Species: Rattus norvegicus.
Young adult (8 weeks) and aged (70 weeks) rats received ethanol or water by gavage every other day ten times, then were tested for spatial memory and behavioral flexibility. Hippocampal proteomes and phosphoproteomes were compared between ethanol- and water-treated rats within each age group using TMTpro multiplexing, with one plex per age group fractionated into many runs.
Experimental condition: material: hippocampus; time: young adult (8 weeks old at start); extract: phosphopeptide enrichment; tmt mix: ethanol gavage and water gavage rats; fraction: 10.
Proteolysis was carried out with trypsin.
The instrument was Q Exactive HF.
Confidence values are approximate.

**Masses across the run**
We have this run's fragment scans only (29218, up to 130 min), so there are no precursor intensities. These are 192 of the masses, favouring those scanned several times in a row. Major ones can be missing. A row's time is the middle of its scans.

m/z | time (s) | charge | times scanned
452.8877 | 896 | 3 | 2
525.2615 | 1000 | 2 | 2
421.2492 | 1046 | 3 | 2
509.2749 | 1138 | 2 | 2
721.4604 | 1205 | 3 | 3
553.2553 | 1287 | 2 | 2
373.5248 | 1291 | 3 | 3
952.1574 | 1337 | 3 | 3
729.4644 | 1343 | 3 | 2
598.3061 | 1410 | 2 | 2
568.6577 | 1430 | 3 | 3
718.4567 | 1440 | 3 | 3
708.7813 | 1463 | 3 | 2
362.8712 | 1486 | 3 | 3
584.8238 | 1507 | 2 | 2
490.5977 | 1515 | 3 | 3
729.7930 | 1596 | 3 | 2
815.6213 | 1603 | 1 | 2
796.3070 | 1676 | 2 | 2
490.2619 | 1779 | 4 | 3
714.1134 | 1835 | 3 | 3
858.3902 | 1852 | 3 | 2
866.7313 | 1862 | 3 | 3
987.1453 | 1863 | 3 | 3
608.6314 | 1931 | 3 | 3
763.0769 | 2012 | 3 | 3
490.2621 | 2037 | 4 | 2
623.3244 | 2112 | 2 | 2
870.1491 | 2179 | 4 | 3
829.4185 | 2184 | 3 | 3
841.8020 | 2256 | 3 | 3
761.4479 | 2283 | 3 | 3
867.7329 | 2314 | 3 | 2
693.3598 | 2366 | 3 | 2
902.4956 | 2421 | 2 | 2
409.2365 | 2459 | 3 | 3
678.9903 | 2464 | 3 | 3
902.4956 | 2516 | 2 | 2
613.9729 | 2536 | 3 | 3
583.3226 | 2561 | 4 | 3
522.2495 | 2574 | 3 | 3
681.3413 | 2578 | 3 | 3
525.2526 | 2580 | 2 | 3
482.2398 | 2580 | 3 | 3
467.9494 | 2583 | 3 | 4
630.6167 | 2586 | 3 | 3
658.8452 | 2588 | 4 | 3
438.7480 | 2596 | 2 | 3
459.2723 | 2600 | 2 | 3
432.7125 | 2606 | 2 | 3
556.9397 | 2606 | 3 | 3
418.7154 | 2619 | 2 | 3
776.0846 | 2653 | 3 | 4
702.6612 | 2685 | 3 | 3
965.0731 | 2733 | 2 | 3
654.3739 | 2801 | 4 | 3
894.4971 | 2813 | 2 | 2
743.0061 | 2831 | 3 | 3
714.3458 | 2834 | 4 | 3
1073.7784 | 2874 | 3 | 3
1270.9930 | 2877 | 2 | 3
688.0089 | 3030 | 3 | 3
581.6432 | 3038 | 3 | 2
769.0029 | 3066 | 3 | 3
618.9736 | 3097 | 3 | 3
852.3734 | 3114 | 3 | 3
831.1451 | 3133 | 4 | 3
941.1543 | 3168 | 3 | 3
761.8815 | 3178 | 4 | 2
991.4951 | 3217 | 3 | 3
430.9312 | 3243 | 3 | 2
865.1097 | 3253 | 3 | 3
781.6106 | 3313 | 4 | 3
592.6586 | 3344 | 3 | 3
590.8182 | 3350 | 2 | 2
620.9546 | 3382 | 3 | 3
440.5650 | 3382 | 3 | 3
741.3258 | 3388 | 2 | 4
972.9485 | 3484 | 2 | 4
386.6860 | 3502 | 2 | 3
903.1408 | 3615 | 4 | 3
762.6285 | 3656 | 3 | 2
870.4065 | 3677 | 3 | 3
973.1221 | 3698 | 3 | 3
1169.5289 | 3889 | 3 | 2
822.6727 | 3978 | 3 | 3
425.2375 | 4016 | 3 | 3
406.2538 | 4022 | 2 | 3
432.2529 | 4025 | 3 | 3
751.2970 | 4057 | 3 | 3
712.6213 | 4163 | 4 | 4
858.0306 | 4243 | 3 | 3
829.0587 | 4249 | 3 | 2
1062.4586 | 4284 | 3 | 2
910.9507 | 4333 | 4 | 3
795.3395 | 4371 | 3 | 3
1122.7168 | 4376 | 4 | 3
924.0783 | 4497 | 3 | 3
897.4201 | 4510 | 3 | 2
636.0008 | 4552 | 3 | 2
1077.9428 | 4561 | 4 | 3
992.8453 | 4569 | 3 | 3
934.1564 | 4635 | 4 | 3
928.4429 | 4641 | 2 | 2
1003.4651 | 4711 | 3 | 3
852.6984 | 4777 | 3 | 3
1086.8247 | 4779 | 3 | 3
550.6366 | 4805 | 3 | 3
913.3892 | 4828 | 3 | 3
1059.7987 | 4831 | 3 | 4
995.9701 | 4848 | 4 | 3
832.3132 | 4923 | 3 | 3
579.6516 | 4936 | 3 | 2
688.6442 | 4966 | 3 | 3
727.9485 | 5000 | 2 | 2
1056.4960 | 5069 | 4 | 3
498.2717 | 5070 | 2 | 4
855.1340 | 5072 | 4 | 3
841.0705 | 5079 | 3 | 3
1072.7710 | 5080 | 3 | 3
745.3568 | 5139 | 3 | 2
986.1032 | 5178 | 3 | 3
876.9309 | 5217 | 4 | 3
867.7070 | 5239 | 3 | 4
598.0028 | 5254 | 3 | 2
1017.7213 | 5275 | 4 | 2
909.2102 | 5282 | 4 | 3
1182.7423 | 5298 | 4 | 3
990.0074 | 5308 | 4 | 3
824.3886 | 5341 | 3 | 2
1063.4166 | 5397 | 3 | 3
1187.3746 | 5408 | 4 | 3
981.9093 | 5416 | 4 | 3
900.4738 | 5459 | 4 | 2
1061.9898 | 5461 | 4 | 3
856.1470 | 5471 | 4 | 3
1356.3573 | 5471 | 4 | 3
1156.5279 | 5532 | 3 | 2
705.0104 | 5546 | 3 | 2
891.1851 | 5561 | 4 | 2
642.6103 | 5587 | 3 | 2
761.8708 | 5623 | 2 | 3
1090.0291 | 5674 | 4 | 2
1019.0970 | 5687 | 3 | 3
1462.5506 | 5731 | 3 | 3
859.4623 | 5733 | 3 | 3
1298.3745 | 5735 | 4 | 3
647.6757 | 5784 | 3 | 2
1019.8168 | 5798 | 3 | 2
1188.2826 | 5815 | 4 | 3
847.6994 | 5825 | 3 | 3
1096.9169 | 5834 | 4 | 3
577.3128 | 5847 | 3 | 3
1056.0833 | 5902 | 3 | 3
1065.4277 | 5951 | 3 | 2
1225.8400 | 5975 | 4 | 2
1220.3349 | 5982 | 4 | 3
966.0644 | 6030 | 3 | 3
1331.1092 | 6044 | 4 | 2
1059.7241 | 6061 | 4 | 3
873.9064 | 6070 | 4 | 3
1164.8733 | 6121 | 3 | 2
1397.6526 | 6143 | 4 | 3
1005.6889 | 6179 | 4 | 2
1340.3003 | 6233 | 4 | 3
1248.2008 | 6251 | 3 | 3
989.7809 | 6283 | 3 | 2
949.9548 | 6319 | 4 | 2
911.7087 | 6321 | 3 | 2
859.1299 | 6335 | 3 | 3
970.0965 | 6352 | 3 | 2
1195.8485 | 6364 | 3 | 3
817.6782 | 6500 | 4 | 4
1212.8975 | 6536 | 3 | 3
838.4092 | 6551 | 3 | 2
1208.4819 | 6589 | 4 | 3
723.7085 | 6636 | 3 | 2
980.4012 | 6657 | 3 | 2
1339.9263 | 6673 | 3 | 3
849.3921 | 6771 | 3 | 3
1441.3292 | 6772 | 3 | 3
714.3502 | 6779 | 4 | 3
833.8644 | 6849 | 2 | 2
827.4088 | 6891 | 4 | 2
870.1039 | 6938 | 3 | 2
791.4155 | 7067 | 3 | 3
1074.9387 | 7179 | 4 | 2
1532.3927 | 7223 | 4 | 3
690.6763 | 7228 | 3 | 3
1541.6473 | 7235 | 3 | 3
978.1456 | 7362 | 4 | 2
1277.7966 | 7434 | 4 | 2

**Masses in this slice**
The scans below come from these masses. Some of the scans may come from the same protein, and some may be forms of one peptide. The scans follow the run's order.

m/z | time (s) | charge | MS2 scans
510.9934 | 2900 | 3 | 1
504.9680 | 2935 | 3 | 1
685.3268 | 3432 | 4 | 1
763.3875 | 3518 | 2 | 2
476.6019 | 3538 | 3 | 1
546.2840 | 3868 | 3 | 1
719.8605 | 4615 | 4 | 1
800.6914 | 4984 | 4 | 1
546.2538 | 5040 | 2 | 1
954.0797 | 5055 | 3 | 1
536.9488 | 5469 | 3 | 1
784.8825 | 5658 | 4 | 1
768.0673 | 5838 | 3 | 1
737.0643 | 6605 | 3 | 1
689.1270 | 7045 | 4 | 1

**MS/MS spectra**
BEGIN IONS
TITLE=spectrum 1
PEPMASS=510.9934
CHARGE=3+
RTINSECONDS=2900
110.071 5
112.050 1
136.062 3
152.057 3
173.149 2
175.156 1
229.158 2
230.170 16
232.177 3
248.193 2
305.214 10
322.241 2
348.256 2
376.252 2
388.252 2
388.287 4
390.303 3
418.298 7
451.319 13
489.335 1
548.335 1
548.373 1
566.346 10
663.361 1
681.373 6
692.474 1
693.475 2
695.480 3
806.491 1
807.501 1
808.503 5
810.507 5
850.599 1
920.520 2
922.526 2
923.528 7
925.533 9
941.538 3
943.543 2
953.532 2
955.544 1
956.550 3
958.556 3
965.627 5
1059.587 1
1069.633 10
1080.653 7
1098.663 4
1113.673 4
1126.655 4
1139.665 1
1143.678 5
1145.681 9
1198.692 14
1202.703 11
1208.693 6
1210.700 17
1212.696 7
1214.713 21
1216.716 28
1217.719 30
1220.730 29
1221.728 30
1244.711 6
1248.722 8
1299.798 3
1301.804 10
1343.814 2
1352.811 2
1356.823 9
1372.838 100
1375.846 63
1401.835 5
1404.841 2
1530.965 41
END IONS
Interpretation: [TMTpro]-LAFIPHPK[TMTpro]
Certainty: 85%
Other possibilities: something unlisted (prob. 15%)
Peaks accounted for: 451.32 y1, 548.37 y2, 1113.67 y7, 418.30 b1, 489.34 b2, 1080.65 b7, 390.30 a1, 1530.97 p, 110.07 imm(H), 305.21 intact tag

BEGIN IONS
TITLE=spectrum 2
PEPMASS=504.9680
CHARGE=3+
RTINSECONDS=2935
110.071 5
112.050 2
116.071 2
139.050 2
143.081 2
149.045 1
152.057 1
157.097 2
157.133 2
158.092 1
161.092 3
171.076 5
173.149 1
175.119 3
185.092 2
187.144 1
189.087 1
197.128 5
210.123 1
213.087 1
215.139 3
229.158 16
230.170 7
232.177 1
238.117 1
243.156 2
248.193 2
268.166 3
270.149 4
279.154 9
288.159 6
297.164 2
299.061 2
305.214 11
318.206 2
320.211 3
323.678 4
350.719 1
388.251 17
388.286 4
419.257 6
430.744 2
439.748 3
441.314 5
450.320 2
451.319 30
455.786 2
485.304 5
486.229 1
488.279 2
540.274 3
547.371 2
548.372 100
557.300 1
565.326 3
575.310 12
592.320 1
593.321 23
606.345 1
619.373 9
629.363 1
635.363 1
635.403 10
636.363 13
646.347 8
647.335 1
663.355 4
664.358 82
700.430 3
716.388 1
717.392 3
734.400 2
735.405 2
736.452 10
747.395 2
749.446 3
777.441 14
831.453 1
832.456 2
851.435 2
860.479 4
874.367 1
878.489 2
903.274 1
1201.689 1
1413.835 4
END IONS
Interpretation: [TMTpro]-NSSAITSPK[TMTpro]
Certainty: 99%
Other possibilities: none found
Peaks accounted for: 451.32 y1, 548.37 y2, 635.40 y3, 318.21 y3++, 736.45 y4, 419.26 b1, 593.32 b3, 664.36 b4, 777.44 b5, 878.49 b6, 488.28 b2-H2O, 575.31 b3-H2O, 646.35 b4-H2O, 647.34 b4-NH3, 860.48 b6-H2O, 565.33 a3, 636.36 a4, 749.45 a5, 157.10 SP-CO internal, 161.09 TS-CO internal, 171.08 TS-H2O internal, 185.09 SP internal, 187.14 IT-CO internal, 189.09 TS internal, 197.13 IT-H2O internal, 215.14 IT internal, 305.21 intact tag

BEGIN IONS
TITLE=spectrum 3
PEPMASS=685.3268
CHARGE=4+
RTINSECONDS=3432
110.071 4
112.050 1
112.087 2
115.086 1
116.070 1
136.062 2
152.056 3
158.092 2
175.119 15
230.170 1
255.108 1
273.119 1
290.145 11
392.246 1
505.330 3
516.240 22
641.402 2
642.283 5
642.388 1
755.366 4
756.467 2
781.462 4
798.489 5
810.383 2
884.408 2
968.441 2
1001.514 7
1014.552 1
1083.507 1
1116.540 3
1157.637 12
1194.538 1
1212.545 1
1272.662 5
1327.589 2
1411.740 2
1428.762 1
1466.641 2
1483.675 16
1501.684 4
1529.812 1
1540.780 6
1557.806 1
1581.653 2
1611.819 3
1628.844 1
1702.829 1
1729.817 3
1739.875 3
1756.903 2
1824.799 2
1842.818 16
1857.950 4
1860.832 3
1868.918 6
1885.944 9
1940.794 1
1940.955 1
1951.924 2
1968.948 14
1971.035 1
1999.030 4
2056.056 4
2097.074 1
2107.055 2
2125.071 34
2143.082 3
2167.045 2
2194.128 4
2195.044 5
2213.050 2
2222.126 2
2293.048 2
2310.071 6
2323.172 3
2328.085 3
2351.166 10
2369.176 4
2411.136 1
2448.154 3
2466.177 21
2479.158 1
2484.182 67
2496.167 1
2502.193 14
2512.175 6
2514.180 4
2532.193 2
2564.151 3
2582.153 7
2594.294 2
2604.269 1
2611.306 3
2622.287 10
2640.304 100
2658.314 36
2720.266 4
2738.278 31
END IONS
Interpretation: [TMTpro]-SLHRPFDDREAQELGS[Phospho]PEDR
Certainty: 99%
Other possibilities: none found
Peaks accounted for: 175.12 y1, 290.15 y2, 516.24 y4, 1581.65 y13, 1940.79 y16, 392.25 b1, 505.33 b2, 642.39 b3, 798.49 b4, 1157.64 b7, 1272.66 b8, 1428.76 b9, 1557.81 b10, 1628.84 b11, 1756.90 b12, 1885.94 b13, 1999.03 b14, 2056.06 b15, 2564.15 b19, 158.09 y1-NH3, 273.12 y2-NH3, 642.28 y6-H3PO4, 755.37 y7-H3PO4, 884.41 y8-H3PO4, 1083.51 y10-H3PO4, 1212.55 y11-H3PO4, 1483.68 y13-H3PO4, 1842.82 y16-H3PO4, 781.46 b4-NH3, 1411.74 b9-NH3, 1540.78 b10-NH3, 1611.82 b11-NH3, 1739.88 b12-NH3, 1868.92 b13-NH3, 2125.07 b16-H3PO4, 2222.13 b17-H3PO4, 2351.17 b18-H3PO4, 2466.18 b19-H3PO4, 1529.81 a10, 1857.95 a13, 1971.04 a14, 2738.28 p, 110.07 imm(H), 112.09 imm(R-NH3)

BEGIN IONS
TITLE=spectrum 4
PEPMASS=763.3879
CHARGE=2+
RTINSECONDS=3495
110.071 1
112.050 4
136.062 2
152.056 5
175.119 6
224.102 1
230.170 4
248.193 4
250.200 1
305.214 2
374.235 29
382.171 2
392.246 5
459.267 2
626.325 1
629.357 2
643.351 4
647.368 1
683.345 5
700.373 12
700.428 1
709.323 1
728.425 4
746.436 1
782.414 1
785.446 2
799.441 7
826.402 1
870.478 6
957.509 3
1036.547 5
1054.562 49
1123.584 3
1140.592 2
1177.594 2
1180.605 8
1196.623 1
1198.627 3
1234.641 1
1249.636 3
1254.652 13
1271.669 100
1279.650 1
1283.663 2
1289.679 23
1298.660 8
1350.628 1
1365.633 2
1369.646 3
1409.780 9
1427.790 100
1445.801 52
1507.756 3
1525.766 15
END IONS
Interpretation: [TMTpro]-S[Phospho]PSAVGPSGGGLR
Certainty: 99%
Other possibilities: none found
Peaks accounted for: 175.12 y1, 459.27 y5, 643.35 y7, 700.37 y8, 799.44 y9, 870.48 y10, 957.51 y11, 1054.56 y12, 826.40 b5, 626.33 y7-NH3, 683.35 y8-NH3, 782.41 y9-NH3, 1036.55 y12-H2O, 629.36 b4-H3PO4, 709.32 b4-H2O, 728.43 b5-H3PO4, 785.45 b6-H3PO4, 1140.59 b11-H3PO4, 1525.77 p, 305.21 intact tag

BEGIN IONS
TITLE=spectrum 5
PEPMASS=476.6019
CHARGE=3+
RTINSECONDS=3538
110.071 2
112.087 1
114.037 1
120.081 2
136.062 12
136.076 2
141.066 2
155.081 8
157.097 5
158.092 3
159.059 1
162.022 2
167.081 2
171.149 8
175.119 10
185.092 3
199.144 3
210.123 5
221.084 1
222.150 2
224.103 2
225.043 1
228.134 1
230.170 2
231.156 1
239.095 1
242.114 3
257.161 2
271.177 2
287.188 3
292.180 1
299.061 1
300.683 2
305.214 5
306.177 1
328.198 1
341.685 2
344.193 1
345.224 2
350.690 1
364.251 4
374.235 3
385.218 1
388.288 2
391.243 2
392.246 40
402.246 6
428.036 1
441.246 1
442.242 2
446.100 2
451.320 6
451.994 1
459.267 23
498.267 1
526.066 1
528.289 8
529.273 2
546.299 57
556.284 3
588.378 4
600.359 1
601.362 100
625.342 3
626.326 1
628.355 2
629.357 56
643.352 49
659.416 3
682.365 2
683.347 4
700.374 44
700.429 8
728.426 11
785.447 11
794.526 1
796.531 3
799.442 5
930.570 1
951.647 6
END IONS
Compared with scan 4, the neutral mass is about 97.98 Da lighter. Recurring here: that scan's y1, y5, y7, y8 and y9. Moved by the same mass: scan 4's b5 to 728.43.
Interpretation: [TMTpro]-SPS[Dehydrated]AVGPSGGGLR
Certainty: 85%
Other possibilities: something unlisted (prob. 15%)
Peaks accounted for: 175.12 y1, 345.22 y3, 402.25 y4, 459.27 y5, 546.30 y6, 643.35 y7, 700.37 y8, 350.69 y8++, 799.44 y9, 392.25 b1, 629.36 b4, 728.43 b5, 785.45 b6, 158.09 y1-NH3, 271.18 y2-NH3, 328.20 y3-NH3, 385.22 y4-NH3, 442.24 y5-NH3, 528.29 y6-H2O, 529.27 y6-NH3, 625.34 y7-H2O, 626.33 y7-NH3, 682.37 y8-H2O, 683.35 y8-NH3, 341.69 y8-H2O++, 364.25 a1, 601.36 a4, 700.43 a5, 141.07 S[Dehydrated]A internal, 155.08 GP internal, 157.10 VG internal, 167.08 PS[Dehydrated] internal, 185.09 PS internal, 224.10 GPS-H2O internal, 228.13 AVG internal, 242.11 GPS internal, 112.09 imm(R-NH3), 305.21 intact tag

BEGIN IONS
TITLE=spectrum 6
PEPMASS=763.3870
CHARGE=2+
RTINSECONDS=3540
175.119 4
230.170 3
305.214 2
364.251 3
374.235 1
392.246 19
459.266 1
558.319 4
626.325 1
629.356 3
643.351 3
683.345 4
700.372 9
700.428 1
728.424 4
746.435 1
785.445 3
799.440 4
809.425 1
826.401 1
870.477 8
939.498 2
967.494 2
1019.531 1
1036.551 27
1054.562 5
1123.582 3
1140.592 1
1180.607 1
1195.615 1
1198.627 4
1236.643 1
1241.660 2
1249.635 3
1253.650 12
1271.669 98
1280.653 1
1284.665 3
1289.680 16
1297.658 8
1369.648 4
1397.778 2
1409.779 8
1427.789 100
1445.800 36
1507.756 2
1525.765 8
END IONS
The same precursor as scan 4. A modification may sit on another residue here, which would move the fragments between the two sites. Shared peaks include scan 4's b5, y1, y5, y7, y8, y9 and y10.
Interpretation: [TMTpro]-SPS[Phospho]AVGPSGGGLR
Certainty: 85%
Other possibilities: [TMTpro]-S[Phospho]PSAVGPSGGGLR (prob. 15%)
The site of the modification is ambiguous.
Peaks accounted for, taking the likeliest candidate: 175.12 y1, 459.27 y5, 643.35 y7, 700.37 y8, 799.44 y9, 870.48 y10, 392.25 b1, 826.40 b5, 626.33 y7-NH3, 683.35 y8-NH3, 939.50 y11-H3PO4, 1036.55 y12-H3PO4, 558.32 b3-H3PO4, 629.36 b4-H3PO4, 728.42 b5-H3PO4, 785.45 b6-H3PO4, 1140.59 b11-H3PO4, 364.25 a1, 1525.77 p, 305.21 intact tag

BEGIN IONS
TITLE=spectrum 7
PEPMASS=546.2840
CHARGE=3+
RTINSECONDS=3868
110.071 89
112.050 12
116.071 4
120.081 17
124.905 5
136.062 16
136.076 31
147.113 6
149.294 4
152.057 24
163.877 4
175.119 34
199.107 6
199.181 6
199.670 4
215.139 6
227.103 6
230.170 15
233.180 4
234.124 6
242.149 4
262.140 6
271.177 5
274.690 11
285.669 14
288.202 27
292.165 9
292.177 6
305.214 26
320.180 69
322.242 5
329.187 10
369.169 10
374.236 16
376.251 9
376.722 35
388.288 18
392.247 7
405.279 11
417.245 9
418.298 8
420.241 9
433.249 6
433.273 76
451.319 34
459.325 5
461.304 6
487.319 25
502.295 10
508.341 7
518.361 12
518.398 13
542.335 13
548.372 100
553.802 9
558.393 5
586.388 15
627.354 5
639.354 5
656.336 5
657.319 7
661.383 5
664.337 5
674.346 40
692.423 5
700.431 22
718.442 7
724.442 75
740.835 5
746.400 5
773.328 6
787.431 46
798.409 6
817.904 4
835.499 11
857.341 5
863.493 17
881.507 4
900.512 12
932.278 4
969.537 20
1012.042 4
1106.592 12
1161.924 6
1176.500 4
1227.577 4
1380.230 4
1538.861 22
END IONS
Interpretation: [TMTpro]-QHS[Phospho]LLQEELR
Certainty: 99%
Other possibilities: none found
Peaks accounted for: 175.12 y1, 288.20 y2, 417.25 y3, 674.35 y5, 787.43 y6, 900.51 y7, 433.27 b1, 285.67 b2++, 369.17 b3++, 271.18 y2-NH3, 656.34 y5-H2O, 657.32 y5-NH3, 969.54 y8-H3PO4, 1106.59 y9-H3PO4, 553.80 y9-H3PO4++, 639.35 b3-H3PO4, 320.18 b3-H3PO4++, 376.72 b4-H3PO4++, 405.28 a1, 542.34 a2, 242.15 LQ internal, 110.07 imm(H), 305.21 intact tag

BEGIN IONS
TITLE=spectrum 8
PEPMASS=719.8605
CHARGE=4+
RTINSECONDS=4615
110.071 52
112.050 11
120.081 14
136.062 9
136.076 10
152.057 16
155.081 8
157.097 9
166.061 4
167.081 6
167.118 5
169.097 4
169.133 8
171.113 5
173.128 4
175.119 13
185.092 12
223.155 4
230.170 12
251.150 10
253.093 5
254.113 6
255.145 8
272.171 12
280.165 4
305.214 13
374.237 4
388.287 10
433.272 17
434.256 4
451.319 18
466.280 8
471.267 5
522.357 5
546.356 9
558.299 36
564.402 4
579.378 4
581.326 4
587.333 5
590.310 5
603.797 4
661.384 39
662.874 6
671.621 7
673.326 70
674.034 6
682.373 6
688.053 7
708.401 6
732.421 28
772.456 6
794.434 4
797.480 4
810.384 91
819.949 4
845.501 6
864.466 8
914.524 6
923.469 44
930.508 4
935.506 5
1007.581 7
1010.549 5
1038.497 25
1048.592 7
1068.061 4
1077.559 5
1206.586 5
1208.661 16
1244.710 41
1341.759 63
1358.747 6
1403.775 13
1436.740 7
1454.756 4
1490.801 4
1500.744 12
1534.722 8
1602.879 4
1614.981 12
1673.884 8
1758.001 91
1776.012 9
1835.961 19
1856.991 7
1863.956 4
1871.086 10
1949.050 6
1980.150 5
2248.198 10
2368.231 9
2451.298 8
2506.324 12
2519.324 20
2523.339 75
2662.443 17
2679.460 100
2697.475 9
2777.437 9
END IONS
Interpretation: [TMTpro]-QLDAIS[Phospho]QK[TMTpro]S[Phospho]VDIHDSAQPR
Certainty: 99%
Other possibilities: none found
Peaks accounted for: 175.12 y1, 272.17 y2, 471.27 y4, 558.30 y5, 673.33 y6, 810.38 y7, 923.47 y8, 1038.50 y9, 433.27 b1, 546.36 b2, 661.38 b3, 732.42 b4, 845.50 b5, 255.15 y2-NH3, 1206.59 y11-H3PO4, 603.80 y11-H3PO4++, 819.95 y12-H3PO4++, 914.52 b6-H3PO4, 110.07 imm(H), 305.21 intact tag

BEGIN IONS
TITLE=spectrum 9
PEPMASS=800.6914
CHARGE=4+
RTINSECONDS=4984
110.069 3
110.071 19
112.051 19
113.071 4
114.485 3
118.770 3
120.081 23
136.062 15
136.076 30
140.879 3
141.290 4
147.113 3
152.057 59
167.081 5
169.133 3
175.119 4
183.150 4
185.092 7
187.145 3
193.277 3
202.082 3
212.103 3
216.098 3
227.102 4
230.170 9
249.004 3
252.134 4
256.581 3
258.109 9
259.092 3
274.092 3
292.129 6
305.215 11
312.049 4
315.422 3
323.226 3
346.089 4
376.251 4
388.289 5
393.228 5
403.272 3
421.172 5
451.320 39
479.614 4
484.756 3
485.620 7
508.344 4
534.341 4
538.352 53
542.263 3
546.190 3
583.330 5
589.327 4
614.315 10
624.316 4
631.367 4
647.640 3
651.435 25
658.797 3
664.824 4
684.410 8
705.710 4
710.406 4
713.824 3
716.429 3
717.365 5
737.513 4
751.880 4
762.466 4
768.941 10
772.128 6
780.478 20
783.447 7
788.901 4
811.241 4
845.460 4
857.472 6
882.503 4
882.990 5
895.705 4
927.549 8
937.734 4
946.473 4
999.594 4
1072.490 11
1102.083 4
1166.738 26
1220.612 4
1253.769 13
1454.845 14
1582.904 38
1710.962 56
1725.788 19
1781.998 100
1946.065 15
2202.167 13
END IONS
Interpretation: [TMTpro]-K[TMTpro]QTTVSNSQQAYQEAFEISK[TMTpro]
Certainty: 99%
Other possibilities: none found
Peaks accounted for: 451.32 y1, 538.35 y2, 651.44 y3, 780.48 y4, 927.55 y5, 737.51 b1, 534.34 b4++, 1166.74 b5, 1253.77 b6, 684.41 b7++, 1454.85 b8, 1582.90 b9, 1710.96 b10, 1782.00 b11, 2202.17 b14, 762.47 y4-H2O, 783.45 b9-NH3++, 882.50 b11-H2O++, 882.99 b11-NH3++, 202.08 SN internal, 216.10 SQ internal, 258.11 QE internal, 292.13 YQ internal, 421.17 YQE internal, 120.08 imm(F), 136.08 imm(Y), 305.22 intact tag

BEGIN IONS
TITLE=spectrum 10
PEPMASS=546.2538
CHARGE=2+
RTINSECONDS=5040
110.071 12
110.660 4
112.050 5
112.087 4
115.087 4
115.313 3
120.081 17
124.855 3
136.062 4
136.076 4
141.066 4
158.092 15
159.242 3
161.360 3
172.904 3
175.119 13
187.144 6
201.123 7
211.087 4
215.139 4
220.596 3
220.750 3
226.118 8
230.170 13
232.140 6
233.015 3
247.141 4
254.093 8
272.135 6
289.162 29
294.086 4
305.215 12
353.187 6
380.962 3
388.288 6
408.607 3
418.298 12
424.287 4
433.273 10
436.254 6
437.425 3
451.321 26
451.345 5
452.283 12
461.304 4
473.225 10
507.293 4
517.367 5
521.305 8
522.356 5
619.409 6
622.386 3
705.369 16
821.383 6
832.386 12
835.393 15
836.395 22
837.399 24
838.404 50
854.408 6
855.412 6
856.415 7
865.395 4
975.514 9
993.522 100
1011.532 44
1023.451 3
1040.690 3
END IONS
Interpretation: no reliable match

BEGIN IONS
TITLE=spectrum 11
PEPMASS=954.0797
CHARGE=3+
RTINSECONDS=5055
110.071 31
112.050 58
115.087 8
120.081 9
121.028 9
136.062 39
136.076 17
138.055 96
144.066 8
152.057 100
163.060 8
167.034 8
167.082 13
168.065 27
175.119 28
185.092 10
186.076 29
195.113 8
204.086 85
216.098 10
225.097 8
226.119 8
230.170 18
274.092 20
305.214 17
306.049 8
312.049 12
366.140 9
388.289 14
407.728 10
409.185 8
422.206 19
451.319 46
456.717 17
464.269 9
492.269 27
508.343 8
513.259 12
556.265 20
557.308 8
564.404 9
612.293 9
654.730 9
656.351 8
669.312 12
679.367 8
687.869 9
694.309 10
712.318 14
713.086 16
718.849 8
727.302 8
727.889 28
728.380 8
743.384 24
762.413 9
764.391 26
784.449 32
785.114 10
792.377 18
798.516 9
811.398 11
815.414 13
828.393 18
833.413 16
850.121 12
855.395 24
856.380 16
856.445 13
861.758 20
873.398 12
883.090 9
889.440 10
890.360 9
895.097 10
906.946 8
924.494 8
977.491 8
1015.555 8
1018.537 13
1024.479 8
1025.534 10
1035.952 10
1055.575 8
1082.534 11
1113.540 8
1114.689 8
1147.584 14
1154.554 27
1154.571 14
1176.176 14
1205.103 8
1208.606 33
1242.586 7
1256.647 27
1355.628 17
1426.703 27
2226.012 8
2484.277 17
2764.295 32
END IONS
Interpretation: no peptide assigned

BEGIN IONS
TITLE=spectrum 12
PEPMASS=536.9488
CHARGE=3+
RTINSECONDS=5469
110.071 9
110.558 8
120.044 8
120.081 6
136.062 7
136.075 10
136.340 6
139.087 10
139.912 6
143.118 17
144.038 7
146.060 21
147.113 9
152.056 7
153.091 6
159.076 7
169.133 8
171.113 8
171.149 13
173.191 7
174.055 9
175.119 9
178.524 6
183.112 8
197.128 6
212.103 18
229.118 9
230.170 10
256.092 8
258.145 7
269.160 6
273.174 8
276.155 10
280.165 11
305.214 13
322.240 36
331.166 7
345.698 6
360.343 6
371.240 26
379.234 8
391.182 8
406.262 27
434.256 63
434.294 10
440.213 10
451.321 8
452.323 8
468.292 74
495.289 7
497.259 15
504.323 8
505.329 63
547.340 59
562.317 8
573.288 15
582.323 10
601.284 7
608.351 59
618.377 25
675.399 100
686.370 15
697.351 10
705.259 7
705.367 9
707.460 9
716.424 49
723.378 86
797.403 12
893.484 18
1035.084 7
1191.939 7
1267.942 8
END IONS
Interpretation: [TMTpro]-EIAGLDAS[Phospho]PPVR
Certainty: 99%
Other possibilities: none found
Peaks accounted for: 175.12 y1, 371.24 y3, 468.29 y4, 434.26 b1, 547.34 b2, 618.38 b3, 675.40 b4, 269.16 y5-H3PO4++, 608.35 y6-H3PO4, 723.38 y7-H3PO4, 893.48 y9-H3PO4, 406.26 a1, 143.12 GL-CO internal, 169.13 PV-CO internal, 171.11 GL internal, 197.13 PV internal, 229.12 LD internal, 305.21 intact tag

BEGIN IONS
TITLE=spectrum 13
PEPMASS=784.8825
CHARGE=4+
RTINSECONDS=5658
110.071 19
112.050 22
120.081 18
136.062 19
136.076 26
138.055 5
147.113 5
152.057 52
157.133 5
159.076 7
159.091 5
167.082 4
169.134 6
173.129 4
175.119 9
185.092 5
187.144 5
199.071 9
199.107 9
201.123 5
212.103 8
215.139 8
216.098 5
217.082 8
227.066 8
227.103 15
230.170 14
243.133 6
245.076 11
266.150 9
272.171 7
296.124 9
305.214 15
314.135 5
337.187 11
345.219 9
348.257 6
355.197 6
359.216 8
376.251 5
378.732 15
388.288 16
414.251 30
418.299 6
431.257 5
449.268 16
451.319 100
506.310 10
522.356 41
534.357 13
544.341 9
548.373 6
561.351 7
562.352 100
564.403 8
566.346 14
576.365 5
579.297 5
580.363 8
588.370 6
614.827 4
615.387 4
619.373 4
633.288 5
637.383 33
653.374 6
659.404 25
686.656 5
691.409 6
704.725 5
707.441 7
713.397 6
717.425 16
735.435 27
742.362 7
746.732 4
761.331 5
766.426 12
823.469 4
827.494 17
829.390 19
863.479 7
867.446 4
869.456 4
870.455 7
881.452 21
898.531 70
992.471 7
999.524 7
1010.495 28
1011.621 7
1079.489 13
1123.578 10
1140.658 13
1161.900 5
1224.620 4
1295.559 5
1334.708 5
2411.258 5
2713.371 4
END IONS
Interpretation: [TMTpro]-GSLPPAALESSDS[Phospho]TNTTIEDEDAK[TMTpro]
Certainty: 30%
Other possibilities: [TMTpro]-GSLPPAALESS[Phospho]DSTNTTIEDEDAK[TMTpro] (prob. 25%); [TMTpro]-GSLPPAALES[Phospho]SDSTNTTIEDEDAK[TMTpro] (prob. 20%); [TMTpro]-GSLPPAALESSDST[Phospho]NTTIEDEDAK[TMTpro] (prob. 15%)
The site of the modification is ambiguous.
Peaks accounted for, taking the likeliest candidate: 451.32 y1, 522.36 y2, 637.38 y3, 766.43 y4, 881.45 y5, 1010.50 y6, 1123.58 y7, 1224.62 y8, 449.27 b2, 562.35 b3, 659.40 b4, 827.49 b6, 898.53 b7, 1011.62 b8, 1140.66 b9, 619.37 y3-H2O, 431.26 b2-H2O, 544.34 b3-H2O, 534.36 a3, 173.13 SL-CO internal, 187.14 TI-CO internal, 199.07 ES-H2O internal, 201.12 SL internal, 215.14 TI internal, 216.10 TN internal, 217.08 ES internal, 227.07 ED-H2O internal, 243.13 LE internal, 245.08 ED internal, 266.15 PPA internal, 337.19 PPAA internal, 305.21 intact tag

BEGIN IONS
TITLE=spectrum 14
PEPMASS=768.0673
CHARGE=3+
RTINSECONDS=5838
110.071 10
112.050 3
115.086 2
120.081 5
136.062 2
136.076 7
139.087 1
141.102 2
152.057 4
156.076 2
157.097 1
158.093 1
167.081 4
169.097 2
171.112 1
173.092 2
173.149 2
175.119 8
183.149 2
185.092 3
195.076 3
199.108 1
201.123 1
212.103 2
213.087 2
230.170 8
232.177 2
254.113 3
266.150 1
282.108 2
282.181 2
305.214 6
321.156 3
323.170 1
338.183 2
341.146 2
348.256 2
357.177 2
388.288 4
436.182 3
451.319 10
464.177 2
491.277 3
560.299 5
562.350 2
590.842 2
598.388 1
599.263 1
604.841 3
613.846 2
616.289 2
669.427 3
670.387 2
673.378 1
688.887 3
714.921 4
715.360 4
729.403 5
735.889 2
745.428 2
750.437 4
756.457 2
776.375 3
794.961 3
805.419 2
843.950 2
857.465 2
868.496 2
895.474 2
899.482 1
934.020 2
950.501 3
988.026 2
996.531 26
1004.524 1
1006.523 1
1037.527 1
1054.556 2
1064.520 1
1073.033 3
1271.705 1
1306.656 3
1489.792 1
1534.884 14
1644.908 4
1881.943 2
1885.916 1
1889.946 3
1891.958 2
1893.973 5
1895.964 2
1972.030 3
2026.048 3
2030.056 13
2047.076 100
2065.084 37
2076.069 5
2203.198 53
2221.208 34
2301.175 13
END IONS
Interpretation: [TMTpro]-GES[Phospho]SEK[TMTpro]PAIVFMYR
Certainty: 95%
Other possibilities: none found
Peaks accounted for: 175.12 y1, 338.18 y2, 616.29 y4, 715.36 y5, 899.48 y7, 996.53 y8, 714.92 y9++, 1644.91 y11, 491.28 b2, 1306.66 b6, 843.95 b10++, 158.09 y1-NH3, 321.16 y2-NH3, 599.26 y4-NH3, 857.47 y12-H3PO4++, 560.30 b3-H3PO4, 776.38 b5-H3PO4, 604.84 b6-H3PO4++, 688.89 b8-H3PO4++, 745.43 b9-H3PO4++, 794.96 b10-H3PO4++, 868.50 b11-H3PO4++, 934.02 b12-H3PO4++, 282.18 PAI internal, 120.08 imm(F), 136.08 imm(Y), 305.21 intact tag

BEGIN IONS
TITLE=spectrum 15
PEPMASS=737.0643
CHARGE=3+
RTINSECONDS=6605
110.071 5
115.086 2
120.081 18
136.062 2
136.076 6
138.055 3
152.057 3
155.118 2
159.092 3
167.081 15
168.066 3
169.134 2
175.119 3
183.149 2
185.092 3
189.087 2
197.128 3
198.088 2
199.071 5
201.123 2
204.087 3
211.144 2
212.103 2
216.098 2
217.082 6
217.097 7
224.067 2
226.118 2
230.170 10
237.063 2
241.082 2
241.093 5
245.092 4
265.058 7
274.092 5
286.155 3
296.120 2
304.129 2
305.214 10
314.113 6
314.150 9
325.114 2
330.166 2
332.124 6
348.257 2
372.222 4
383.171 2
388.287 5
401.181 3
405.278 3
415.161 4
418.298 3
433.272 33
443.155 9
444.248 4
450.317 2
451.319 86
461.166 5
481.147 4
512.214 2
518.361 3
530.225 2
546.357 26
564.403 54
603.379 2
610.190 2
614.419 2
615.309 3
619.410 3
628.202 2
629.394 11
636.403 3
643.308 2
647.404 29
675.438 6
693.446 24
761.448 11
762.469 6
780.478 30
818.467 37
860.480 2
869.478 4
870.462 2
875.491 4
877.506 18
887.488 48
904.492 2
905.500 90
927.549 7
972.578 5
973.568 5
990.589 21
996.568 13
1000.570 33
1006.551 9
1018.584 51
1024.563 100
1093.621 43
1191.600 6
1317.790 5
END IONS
Interpretation: [TMTpro]-QLTNGSLPS[Phospho]FSELK[TMTpro]
Certainty: 99%
Other possibilities: none found
Peaks accounted for: 451.32 y1, 564.40 y2, 693.45 y3, 780.48 y4, 927.55 y5, 1191.60 y7, 433.27 b1, 546.36 b2, 647.40 b3, 761.45 b4, 818.47 b5, 905.50 b6, 1018.58 b7, 675.44 y3-H2O, 762.47 y4-H2O, 996.57 y6-H3PO4, 1093.62 y7-H3PO4, 629.39 b3-H2O, 887.49 b6-H2O, 1000.57 b7-H2O, 405.28 a1, 518.36 a2, 619.41 a3, 877.51 a6, 990.59 a7, 183.15 LP-CO internal, 189.09 SE-CO internal, 198.09 TN-H2O internal, 199.07 SE-H2O internal, 201.12 SL internal, 211.14 LP internal, 216.10 TN internal, 217.08 SE internal, 237.06 PS[Phospho]-CO internal, 265.06 PS[Phospho] internal, 330.17 SEL internal, 628.20 PS[Phospho]FSE internal, 120.08 imm(F), 305.21 intact tag

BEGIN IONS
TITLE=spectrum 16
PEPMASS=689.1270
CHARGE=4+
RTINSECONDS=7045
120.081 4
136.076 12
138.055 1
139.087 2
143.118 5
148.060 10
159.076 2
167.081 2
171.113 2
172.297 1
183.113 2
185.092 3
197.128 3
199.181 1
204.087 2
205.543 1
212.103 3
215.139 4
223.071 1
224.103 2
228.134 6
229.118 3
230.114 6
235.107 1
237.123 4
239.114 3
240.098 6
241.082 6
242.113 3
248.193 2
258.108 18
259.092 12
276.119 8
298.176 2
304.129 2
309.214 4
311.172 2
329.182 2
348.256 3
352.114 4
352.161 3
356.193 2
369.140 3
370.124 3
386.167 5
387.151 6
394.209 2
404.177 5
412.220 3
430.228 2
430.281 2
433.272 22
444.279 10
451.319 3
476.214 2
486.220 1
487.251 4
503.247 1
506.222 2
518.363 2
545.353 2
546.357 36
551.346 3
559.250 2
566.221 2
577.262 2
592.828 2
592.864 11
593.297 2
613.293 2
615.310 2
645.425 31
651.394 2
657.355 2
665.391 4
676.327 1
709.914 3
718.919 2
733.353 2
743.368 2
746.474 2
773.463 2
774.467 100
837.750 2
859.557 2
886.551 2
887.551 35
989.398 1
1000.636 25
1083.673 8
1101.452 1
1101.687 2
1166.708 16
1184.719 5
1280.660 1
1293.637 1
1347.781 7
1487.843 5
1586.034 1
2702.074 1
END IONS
Interpretation: [TMTpro]-QIVEILTTYASAVGIGTTQVQQE
Certainty: 99%
Other possibilities: none found
Peaks accounted for: 148.06 y1, 276.12 y2, 404.18 y3, 503.25 y4, 433.27 b1, 546.36 b2, 645.43 b3, 774.47 b4, 887.55 b5, 1000.64 b6, 1101.69 b7, 258.11 y2-H2O, 259.09 y2-NH3, 386.17 y3-H2O, 387.15 y3-NH3, 486.22 y4-NH3, 613.29 y5-H2O, 1083.67 b7-H2O, 1184.72 b8-H2O, 1347.78 b9-H2O, 518.36 a2, 746.47 a4, 859.56 a5, 143.12 AV-CO internal, 159.08 AS internal, 171.11 AV internal, 197.13 LT-H2O internal, 212.10 TQ-H2O internal, 215.14 LT internal, 228.13 QV internal, 229.12 VE internal, 230.11 TQ internal, 235.11 YA internal, 311.17 TQV-H2O internal, 329.18 TQV internal, 356.19 QVQ internal, 430.23 TTQV internal, 136.08 imm(Y)

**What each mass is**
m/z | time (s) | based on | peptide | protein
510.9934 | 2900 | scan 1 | [TMTpro]-LAFIPHPK[TMTpro] | 60S ribosomal protein L29 (A0ABK0LEK1)
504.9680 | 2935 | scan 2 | [TMTpro]-NSSAITSPK[TMTpro] | Camk2b
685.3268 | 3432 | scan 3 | [TMTpro]-SLHRPFDDREAQELGS[Phospho]PEDR | Arhgef2
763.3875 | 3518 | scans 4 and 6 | [TMTpro]-S[Phospho]PSAVGPSGGGLR | S1pr5
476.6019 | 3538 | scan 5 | [TMTpro]-SPS[Dehydrated]AVGPSGGGLR | S1pr5
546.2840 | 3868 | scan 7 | [TMTpro]-QHS[Phospho]LLQEELR | Arhgef2
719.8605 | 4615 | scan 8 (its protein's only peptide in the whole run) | [TMTpro]-QLDAIS[Phospho]QK[TMTpro]S[Phospho]VDIHDSAQPR | Arfgef1 (rests on one peptide)
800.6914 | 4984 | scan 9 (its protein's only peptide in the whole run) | [TMTpro]-K[TMTpro]QTTVSNSQQAYQEAFEISK[TMTpro] | Ywhab (rests on one peptide)
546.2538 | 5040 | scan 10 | unknown | -
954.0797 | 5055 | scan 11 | unknown | -
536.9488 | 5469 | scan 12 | [TMTpro]-EIAGLDAS[Phospho]PPVR | Peak1
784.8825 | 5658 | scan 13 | [TMTpro]-GSLPPAALESSDS[Phospho]TNTTIEDEDAK[TMTpro] (site uncertain) | a variant or close relative of Camk2b
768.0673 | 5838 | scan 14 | [TMTpro]-GES[Phospho]SEK[TMTpro]PAIVFMYR | Peak1
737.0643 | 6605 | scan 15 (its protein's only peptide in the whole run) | [TMTpro]-QLTNGSLPS[Phospho]FSELK[TMTpro] | Hrh1 (rests on one peptide)
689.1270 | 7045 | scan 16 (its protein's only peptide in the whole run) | [TMTpro]-QIVEILTTYASAVGIGTTQVQQE | Immt (rests on one peptide)

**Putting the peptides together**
- Scans 2 and 13: 2 peptides of Calcium/calmodulin-dependent protein kinase type II subunit beta (Camk2b, P08413) or of its close relatives.
- Scans 3 and 7: 2 peptides of Rho guanine nucleotide exchange factor 2 (Arhgef2, Q5FVC2). These scans cover residues 809-818 and 916-935 of its 985 residues.
- Scans 12 and 14: 2 peptides of Inactive tyrosine-protein kinase PEAK1 (Peak1, D4A563). These scans cover residues 155-166 and 976-989 of its 1733 residues.